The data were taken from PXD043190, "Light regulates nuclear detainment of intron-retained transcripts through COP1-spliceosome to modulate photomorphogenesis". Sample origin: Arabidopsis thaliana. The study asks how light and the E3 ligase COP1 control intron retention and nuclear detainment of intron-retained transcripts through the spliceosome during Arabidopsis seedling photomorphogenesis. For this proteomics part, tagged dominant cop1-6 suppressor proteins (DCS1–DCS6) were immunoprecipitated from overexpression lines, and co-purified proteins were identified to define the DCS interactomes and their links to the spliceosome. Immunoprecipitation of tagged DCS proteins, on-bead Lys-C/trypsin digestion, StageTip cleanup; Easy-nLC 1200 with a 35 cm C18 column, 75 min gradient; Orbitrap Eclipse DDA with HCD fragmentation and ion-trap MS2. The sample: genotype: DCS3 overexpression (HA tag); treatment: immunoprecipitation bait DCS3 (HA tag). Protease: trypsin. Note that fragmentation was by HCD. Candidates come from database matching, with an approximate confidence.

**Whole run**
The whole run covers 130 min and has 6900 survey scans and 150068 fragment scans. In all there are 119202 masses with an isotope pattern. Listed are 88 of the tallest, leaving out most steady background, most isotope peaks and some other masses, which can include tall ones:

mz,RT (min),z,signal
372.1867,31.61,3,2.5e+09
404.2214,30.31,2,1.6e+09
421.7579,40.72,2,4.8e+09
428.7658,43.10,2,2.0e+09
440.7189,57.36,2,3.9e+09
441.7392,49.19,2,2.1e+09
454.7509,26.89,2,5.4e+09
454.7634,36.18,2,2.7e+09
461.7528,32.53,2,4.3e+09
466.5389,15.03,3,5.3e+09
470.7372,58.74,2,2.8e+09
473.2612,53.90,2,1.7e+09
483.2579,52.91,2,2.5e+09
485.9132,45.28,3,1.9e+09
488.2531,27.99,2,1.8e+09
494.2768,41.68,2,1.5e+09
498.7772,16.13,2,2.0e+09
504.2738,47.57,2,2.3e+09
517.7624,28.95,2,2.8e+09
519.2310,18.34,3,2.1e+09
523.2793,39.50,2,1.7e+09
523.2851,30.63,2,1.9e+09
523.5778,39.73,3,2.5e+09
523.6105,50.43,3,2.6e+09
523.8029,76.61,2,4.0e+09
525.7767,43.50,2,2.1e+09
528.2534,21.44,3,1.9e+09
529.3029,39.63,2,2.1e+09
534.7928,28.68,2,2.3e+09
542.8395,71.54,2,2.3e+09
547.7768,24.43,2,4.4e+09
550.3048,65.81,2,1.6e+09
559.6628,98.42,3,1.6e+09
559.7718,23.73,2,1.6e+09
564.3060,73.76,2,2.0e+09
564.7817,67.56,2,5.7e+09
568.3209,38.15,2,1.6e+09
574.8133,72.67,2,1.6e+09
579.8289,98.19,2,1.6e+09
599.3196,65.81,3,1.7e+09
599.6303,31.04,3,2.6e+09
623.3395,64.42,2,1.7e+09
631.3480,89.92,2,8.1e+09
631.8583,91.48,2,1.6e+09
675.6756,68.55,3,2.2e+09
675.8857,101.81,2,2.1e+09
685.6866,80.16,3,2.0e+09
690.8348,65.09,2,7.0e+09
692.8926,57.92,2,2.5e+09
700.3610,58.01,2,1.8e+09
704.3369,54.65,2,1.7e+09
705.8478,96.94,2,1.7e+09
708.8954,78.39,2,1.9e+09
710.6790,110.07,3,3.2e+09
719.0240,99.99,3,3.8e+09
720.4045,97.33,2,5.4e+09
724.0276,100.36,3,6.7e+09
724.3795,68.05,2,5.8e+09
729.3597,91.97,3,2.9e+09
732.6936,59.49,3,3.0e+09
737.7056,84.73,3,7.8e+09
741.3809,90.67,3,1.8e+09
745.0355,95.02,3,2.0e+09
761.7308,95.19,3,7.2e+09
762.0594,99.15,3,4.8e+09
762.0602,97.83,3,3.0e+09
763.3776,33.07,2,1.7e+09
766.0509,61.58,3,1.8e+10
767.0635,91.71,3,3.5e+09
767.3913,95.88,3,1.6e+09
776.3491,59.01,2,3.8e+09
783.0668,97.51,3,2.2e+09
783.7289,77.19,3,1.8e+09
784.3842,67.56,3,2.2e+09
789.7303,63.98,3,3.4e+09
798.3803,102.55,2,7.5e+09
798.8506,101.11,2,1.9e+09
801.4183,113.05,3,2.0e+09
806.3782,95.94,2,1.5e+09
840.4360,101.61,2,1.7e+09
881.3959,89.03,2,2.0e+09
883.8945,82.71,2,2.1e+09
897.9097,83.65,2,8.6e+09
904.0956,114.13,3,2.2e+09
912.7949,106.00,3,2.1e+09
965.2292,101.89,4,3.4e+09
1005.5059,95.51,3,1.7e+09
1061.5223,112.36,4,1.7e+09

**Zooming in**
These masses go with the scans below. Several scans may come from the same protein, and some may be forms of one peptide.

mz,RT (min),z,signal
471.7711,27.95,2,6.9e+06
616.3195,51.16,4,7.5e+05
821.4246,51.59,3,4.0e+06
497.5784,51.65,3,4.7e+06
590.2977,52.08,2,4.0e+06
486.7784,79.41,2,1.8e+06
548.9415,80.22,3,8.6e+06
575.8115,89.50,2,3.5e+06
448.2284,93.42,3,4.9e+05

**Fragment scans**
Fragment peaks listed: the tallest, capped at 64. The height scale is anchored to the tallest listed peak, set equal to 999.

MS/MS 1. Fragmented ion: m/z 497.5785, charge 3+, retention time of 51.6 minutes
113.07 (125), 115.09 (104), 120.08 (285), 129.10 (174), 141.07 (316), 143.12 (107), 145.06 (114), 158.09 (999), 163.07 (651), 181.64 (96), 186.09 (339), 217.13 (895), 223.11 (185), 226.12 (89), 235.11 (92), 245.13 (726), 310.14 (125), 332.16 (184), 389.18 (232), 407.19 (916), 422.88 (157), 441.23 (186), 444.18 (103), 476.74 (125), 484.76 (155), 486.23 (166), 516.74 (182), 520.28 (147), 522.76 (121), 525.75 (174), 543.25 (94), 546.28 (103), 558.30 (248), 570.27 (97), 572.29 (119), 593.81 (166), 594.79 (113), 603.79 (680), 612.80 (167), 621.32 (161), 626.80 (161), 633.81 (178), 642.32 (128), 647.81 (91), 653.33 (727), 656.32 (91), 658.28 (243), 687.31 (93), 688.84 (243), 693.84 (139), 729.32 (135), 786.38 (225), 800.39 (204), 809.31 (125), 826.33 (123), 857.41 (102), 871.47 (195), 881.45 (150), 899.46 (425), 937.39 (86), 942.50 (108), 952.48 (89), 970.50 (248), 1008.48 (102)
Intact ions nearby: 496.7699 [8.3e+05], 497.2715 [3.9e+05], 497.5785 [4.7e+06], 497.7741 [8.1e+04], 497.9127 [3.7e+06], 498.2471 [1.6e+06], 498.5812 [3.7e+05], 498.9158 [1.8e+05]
Explained peaks: 158.09 a2+; 407.19 y4+; 217.13 internal PF-CO; 653.33 y12++; 245.13 internal PF; 603.79 y11++; 163.07 y2+; 186.09 b2+; 120.08 immonium F; 688.84 y13++; 389.18 y4-H2O+; 332.16 internal PFS; 486.23 b9++; 520.28 y5+; 310.14 y3+; 826.33 b8-NH3+; 145.06 y2-H2O+; 594.79 y11-H2O++; 444.18 internal DRGD; 546.28 y10++; 235.11 internal FS; 656.32 b12-NH3++
Candidates, best first:
  NAVDRGDDKLPFSG - 99%
Source protein: Chlorophyllide a oxygenase, chloroplastic (CAO, Q9MBA1)

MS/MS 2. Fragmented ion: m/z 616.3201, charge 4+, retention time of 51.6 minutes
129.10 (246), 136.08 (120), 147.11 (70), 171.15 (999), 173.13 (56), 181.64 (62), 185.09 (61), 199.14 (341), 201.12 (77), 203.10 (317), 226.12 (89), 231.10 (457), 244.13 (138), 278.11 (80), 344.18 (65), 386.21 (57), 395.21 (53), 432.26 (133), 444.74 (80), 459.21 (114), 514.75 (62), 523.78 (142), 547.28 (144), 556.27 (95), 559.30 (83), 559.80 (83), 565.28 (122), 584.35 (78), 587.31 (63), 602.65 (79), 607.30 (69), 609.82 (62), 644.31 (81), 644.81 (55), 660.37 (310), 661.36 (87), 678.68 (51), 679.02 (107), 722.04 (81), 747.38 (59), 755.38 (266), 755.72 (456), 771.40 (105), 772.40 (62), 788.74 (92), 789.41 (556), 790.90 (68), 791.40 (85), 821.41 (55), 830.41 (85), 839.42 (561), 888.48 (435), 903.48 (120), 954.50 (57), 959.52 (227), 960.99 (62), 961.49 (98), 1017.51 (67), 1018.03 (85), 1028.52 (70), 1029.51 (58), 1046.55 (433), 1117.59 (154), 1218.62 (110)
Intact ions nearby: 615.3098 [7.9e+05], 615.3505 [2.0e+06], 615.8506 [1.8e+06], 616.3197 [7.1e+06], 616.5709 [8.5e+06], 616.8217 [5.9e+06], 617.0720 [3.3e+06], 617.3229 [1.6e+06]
Explained peaks: 171.15 a2+; 839.42 y16++; 789.41 y6+; 231.10 internal TE; 755.72 y21+++ M+1; 888.48 y7+; 1046.55 y9+; 199.14 b2+; 203.10 internal TT; 660.37 y5+; 755.38 y21+++; 129.10 y1-H2O+; 959.52 y8+; 1117.59 y10+; 547.28 y4+; 523.78 y9++; 244.13 internal DK; 432.26 y3+; 903.48 y17++; 459.21 internal TELD; 1218.62 y11+; 679.02 y19+++ M+1; 771.40 y6-H2O+; 961.49 y18++ M+1; 830.41 y16-H2O++; 791.40 y15++ M+1; 559.30 y10++; 559.80 y10++ M+1; 444.74 y7++; 602.65 y17+++; 201.12 internal VT; 1028.52 y9-H2O+; 147.11 y1+; 790.90 y15++; 1017.51 y19++; 344.18 internal TEL; 772.40 y6-NH3+; 609.82 y11++; 960.99 y18++; 185.09 internal PS; 747.38 y14++; 1029.51 y9-NH3+; 386.21 y6-H2O++; 173.13 internal VT-CO; 395.21 y6++; 678.68 y19+++
Candidates, best first:
  VVTELDKPSSSTTASAVELDREK - 99%
Source protein: Chlorophyllide a oxygenase, chloroplastic (CAO, Q9MBA1)

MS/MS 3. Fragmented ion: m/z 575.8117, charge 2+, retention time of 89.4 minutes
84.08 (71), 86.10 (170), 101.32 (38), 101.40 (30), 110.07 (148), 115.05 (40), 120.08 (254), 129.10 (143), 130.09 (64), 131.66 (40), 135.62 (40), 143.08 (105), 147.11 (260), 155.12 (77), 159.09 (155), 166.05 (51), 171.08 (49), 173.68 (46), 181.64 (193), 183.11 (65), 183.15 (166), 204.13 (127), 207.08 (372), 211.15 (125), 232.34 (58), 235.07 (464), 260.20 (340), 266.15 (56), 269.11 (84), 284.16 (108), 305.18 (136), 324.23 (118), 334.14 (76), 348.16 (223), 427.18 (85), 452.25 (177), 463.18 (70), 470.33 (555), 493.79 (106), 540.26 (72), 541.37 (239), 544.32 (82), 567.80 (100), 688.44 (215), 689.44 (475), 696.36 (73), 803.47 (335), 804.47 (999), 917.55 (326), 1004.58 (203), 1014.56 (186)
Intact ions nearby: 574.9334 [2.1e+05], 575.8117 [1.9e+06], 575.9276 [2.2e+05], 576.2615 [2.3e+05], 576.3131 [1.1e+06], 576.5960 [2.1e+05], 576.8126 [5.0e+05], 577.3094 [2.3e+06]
Explained peaks: 470.33 y4+; 235.07 b2+; 207.08 a2+; 260.20 y2+; 803.47 y7+; 147.11 y1+; 120.08 immonium F; 541.37 y5+; 348.16 b3+; 688.44 y6+; 86.10 immonium L/I; 183.15 internal PI-CO; 129.10 y1-H2O+; 211.15 internal PI; 324.23 internal PIL; 284.16 b3-CH4SO+; 334.14 internal DFA; 84.08 immonium K-NH3; 463.18 b4+; 130.09 y1-NH3+; 171.08 b2-CH4SO+
Candidates, best first:
  M[+15.9949]SLDFAPILK - 99%
Source protein: Chlorophyllide a oxygenase, chloroplastic (CAO, Q9MBA1)

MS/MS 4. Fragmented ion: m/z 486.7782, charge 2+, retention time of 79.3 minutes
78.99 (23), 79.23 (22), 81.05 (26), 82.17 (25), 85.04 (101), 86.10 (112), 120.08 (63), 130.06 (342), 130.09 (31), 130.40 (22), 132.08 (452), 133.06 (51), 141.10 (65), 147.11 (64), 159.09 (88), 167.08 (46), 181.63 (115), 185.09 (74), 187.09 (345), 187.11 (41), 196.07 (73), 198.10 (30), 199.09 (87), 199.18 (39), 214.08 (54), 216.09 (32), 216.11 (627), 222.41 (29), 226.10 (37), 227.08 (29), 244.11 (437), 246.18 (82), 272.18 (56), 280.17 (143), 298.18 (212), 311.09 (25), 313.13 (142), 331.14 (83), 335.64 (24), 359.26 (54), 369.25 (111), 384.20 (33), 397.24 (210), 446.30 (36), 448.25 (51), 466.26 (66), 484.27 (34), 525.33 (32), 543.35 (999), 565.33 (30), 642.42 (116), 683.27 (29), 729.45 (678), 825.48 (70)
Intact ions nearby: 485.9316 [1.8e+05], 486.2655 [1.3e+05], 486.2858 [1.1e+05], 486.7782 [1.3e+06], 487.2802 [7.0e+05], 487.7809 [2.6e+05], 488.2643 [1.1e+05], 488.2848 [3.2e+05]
Explained peaks: 543.35 y5+; 729.45 y7+; 216.11 a2+; 244.11 b2+; 298.18 internal PSL; 397.24 internal VPSL; 280.17 internal PSL-H2O; 313.13 b3-H2O+; 642.42 y6+; 86.10 immonium L/I; 159.09 immonium W; 331.14 b3+; 246.18 y2+; 185.09 internal PS; 147.11 y1+; 272.18 y5++; 359.26 y3+; 167.08 internal PS-H2O; 187.11 internal SV; 226.10 b2-H2O+; 446.30 y4+; 525.33 y5-H2O+; 130.09 y1-NH3+
Candidates, best first:
  GWSVPSLVK - 99%
Source protein: Chlorophyllide a oxygenase, chloroplastic (CAO, Q9MBA1)

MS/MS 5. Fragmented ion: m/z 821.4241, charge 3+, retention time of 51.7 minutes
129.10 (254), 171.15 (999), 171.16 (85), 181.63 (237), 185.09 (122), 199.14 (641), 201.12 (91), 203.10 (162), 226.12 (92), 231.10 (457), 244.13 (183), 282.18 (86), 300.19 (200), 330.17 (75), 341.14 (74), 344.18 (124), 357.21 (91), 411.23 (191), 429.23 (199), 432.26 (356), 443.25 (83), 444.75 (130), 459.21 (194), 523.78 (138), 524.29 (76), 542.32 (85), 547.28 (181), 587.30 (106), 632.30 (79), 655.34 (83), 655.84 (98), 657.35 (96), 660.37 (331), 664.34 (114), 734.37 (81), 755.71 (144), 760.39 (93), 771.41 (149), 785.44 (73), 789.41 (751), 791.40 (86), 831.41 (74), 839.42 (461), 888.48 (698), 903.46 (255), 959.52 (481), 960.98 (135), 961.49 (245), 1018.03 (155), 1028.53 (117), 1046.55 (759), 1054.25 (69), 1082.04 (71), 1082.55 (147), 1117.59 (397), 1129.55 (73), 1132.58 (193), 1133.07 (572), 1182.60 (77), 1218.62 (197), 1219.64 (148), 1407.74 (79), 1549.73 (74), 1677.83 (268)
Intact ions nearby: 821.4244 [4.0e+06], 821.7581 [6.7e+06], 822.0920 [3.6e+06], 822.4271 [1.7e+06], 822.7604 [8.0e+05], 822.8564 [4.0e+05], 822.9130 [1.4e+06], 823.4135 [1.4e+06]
Same neutral mass as scan 2, at another charge and at about the same time. The peaks in common include scan 2's y8+, y9+, y9++, y10+, y11+, y16++, y17++ and y18++.
Explained peaks: 171.15 a2+; 1046.55 y9+; 789.41 y6+; 888.48 y7+; 199.14 b2+; 959.52 y8+; 839.42 y16++; 231.10 internal TE; 1117.59 y10+; 432.26 y3+; 660.37 y5+; 1677.83 y16+; 903.46 y17++; 129.10 y1-H2O+; 961.49 y18++ M+1; 300.19 b3+; 429.23 b4+; 1218.62 y11+; 459.21 internal TELD; 1132.58 y21++; 411.23 b4-H2O+; 244.13 internal DK; 547.28 y4+; 203.10 internal TT; 771.41 y6-H2O+; 1082.55 y20++ M+1; 523.78 y9++; 960.98 y18++; 444.75 y7++; 344.18 internal TEL; 185.09 internal PS; 1028.53 y9-H2O+; 664.34 b13-H2O++; 657.35 b6+; 357.21 internal LDK; 201.12 internal VT; 282.18 b3-H2O+; 542.32 b5+; 443.25 internal VTEL; 330.17 internal VTE; 785.44 b7+; 1082.04 y20++
Candidates, best first:
  VVTELDKPSSSTTASAVELDREK - 99%
Source protein: Chlorophyllide a oxygenase, chloroplastic (CAO, Q9MBA1)

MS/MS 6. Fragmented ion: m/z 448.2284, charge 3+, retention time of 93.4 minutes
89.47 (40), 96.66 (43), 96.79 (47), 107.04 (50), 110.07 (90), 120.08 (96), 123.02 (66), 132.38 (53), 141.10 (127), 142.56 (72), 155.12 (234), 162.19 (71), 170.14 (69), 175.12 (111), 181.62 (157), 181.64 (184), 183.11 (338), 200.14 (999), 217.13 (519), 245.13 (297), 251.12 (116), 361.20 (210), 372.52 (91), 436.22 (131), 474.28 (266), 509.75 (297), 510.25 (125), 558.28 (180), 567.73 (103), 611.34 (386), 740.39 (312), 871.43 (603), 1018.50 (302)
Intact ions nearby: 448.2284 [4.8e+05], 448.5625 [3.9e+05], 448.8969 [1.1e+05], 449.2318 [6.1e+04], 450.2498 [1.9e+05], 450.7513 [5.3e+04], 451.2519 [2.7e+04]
Explained peaks: 200.14 a2+; 871.43 y6+; 217.13 internal PF-CO; 611.34 y4+; 740.39 y5+; 1018.50 y7+; 245.13 internal PF; 509.75 y7++; 474.28 y3+; 361.20 y2+; 558.28 y8++; 436.22 y6++; 175.12 y1+; 120.08 immonium F; 372.52 y8+++; 110.07 immonium H
Candidates, best first:
  NLPFMEHLWR - 99%
Source protein: Chlorophyllide a oxygenase, chloroplastic (CAO, Q9MBA1)

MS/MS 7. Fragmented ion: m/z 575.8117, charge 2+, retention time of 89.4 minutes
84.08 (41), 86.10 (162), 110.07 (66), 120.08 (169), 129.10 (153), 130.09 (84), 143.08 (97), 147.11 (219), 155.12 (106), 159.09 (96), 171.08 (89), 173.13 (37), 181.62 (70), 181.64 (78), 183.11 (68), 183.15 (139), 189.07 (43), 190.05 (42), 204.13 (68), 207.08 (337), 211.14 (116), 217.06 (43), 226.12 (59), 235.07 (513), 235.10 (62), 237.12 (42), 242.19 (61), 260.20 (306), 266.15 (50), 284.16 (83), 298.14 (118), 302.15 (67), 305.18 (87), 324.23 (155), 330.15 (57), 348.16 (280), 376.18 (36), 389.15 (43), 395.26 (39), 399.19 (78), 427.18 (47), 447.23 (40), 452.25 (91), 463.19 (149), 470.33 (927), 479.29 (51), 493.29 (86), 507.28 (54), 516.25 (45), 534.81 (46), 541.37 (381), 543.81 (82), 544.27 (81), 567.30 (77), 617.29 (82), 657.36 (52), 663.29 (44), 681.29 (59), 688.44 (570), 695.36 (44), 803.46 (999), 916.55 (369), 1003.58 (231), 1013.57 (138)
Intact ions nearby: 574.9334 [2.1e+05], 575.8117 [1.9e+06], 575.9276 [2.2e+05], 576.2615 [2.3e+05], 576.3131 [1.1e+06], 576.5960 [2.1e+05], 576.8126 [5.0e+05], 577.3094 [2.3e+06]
The same precursor as scan 3 and at about the same time. Recurring here: that scan's b3+, b4+, y1+, y2+, y4+, y5+, y6+ and y7+.
Explained peaks: 803.46 y7+; 470.33 y4+; 688.44 y6+; 235.07 b2+; 541.37 y5+; 916.55 y8+; 207.08 a2+; 260.20 y2+; 348.16 b3+; 1003.58 y9+; 147.11 y1+; 120.08 immonium F; 86.10 immonium L/I; 324.23 internal PIL; 129.10 y1-H2O+; 463.19 b4+; 183.15 internal PI-CO; 211.14 internal PI; 171.08 b2-CH4SO+; 493.29 y9-H2O++; 130.09 y1-NH3+; 284.16 b3-CH4SO+; 617.29 b6-CH4SO+; 543.81 p-CH4SO++; 399.19 b4-CH4SO+; 567.30 p-NH3++; 242.19 y2-H2O+; 681.29 b6+; 330.15 b3-H2O+; 217.06 b2-H2O+; 84.08 immonium K-NH3; 395.26 internal APIL; 376.18 internal LDF
Candidates, best first:
  M[+15.9949]SLDFAPILK - 99%
Source protein: Chlorophyllide a oxygenase, chloroplastic (CAO, Q9MBA1)

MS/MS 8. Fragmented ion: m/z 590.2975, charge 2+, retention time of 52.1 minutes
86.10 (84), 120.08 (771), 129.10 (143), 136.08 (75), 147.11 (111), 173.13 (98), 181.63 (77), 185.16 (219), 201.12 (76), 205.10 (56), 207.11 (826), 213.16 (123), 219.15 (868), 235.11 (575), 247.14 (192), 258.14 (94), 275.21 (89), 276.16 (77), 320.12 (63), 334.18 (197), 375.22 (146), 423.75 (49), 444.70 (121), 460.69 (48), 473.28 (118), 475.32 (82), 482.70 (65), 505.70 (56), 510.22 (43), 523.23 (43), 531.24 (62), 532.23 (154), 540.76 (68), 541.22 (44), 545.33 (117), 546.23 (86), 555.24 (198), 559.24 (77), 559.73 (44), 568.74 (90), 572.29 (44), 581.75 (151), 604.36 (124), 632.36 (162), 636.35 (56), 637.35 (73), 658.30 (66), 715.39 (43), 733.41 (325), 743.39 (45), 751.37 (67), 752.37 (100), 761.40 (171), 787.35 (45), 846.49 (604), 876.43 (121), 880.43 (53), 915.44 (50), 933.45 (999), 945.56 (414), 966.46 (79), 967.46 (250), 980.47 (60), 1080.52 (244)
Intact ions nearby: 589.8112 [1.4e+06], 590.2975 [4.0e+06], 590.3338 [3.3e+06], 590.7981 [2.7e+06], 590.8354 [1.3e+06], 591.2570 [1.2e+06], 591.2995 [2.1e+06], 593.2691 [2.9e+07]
Explained peaks: 933.45 y9+; 219.15 a2+; 120.08 immonium F; 1080.52 y10+; 185.16 internal LV-CO; 247.14 b2+; 761.40 y7+; 632.36 y6+; 375.22 y3+; 129.10 y1-H2O+; 213.16 internal LV; 876.43 y8+; 545.33 y5+; 147.11 y1+; 258.14 y2-H2O+; 86.10 immonium L/I; 276.16 y2+; 540.76 y10++; 320.12 internal FGD; 205.10 internal FG; 915.44 y9-H2O+; 743.39 y7-H2O+
Candidates, best first:
  VFGDESGLVEK - 99%
Source protein: Chlorophyllide a oxygenase, chloroplastic (CAO, Q9MBA1)

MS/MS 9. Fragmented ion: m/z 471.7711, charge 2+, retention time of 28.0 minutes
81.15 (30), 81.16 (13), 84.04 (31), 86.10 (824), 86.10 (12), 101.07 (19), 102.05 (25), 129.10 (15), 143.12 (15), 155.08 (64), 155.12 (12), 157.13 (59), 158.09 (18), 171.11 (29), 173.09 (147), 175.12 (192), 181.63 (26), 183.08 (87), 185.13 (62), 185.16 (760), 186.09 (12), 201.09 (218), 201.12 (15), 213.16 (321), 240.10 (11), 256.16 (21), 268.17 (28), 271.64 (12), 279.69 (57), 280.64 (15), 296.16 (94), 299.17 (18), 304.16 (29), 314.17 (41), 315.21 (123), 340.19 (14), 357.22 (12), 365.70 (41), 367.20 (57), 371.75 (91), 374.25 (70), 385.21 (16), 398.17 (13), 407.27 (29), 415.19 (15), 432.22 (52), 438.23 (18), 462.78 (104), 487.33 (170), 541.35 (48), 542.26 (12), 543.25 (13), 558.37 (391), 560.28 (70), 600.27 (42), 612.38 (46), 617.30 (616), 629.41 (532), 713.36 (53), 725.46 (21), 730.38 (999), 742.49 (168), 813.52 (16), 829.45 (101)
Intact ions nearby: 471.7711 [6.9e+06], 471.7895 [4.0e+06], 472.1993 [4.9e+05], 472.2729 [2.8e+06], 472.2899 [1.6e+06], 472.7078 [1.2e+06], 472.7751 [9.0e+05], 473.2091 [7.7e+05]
Explained peaks: 730.38 y6+; 86.10 immonium L/I; 185.16 a2+; 617.30 y5+; 213.16 b2+; 175.12 y1+; 829.45 y7+; 560.28 y4+; 713.36 y6-NH3+; 432.22 y3+; 600.27 y5-NH3+; 365.70 y6++; 84.04 immonium E-H2O; 304.16 y2+; 171.11 internal LG; 102.05 immonium E; 101.07 immonium Q; 158.09 y1-NH3+; 299.17 internal LGQ; 143.12 internal LG-CO; 280.64 y4++; 415.19 y3-NH3+; 543.25 y4-NH3+; 186.09 internal GQ; 542.26 y4-H2O+; 271.64 y4-H2O++
Candidates, best first:
  LVLGQQER - 99%
Source protein: Chlorophyllide a oxygenase, chloroplastic (CAO, Q9MBA1)

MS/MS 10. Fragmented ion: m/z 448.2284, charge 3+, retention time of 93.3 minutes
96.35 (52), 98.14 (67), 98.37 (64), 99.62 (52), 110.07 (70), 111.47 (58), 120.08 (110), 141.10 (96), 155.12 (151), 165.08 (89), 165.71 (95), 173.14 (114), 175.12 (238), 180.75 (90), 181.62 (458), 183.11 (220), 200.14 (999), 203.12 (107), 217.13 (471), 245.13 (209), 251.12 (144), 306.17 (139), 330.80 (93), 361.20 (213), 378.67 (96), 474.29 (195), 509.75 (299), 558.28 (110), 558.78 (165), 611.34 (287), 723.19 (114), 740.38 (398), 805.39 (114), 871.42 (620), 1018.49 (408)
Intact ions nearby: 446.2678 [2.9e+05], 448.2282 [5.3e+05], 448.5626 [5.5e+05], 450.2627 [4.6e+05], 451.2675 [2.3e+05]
Same precursor as scan 6 and at about the same time. The peaks in common include scan 6's y2+, y3+, y4+, y5+, y6+, y7+, y7++ and y8++.
Explained peaks: 200.14 a2+; 871.42 y6+; 217.13 internal PF-CO; 1018.49 y7+; 740.38 y5+; 509.75 y7++; 611.34 y4+; 175.12 y1+; 361.20 y2+; 245.13 internal PF; 474.29 y3+; 306.17 y4++; 120.08 immonium F; 558.28 y8++; 110.07 immonium H
Candidates, best first:
  NLPFMEHLWR - 99%
Source protein: Chlorophyllide a oxygenase, chloroplastic (CAO, Q9MBA1)

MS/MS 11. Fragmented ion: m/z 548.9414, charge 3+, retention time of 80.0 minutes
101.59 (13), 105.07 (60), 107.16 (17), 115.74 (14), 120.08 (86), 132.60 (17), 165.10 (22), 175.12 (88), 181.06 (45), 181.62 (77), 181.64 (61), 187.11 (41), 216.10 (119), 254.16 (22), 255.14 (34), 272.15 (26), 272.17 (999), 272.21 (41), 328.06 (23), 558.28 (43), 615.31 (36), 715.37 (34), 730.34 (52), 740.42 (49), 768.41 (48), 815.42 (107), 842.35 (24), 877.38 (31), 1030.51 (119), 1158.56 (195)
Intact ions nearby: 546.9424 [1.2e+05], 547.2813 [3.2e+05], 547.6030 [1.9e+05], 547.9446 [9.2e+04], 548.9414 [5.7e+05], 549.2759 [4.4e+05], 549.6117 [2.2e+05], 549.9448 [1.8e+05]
Explained peaks: 272.17 y2+; 216.10 b2+; 1030.51 b8+; 175.12 y1+; 120.08 immonium F; 730.34 y6+; 740.42 a6+; 768.41 b6+; 558.28 b4+; 615.31 y5+; 255.14 y2-NH3+; 715.37 y11++; 254.16 y2-H2O+
Candidates, best first:
  SQWRPLFDVEDPR - 99%
Source protein: Chlorophyllide a oxygenase, chloroplastic (CAO, Q9MBA1)

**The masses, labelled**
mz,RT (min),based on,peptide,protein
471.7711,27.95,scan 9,LVLGQQER,CAO
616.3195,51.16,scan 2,VVTELDKPSSSTTASAVELDREK,CAO
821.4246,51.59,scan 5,VVTELDKPSSSTTASAVELDREK,CAO
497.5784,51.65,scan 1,NAVDRGDDKLPFSG,CAO
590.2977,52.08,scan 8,VFGDESGLVEK,CAO
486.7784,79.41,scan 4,GWSVPSLVK,CAO
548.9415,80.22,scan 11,SQWRPLFDVEDPR,CAO
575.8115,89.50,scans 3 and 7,M[+15.9949]SLDFAPILK,CAO
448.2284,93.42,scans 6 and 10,NLPFMEHLWR,CAO

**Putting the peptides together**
- Scans 1, 2, 3, 4, 5, 6, 7, 8, 9, 10 and 11: 8 peptides of Chlorophyllide a oxygenase, chloroplastic (CAO, Q9MBA1). These scans cover residues 40-50, 52-64, 174-196, 379-387, 458-477, 490-497 and 523-536 of its 536 residues.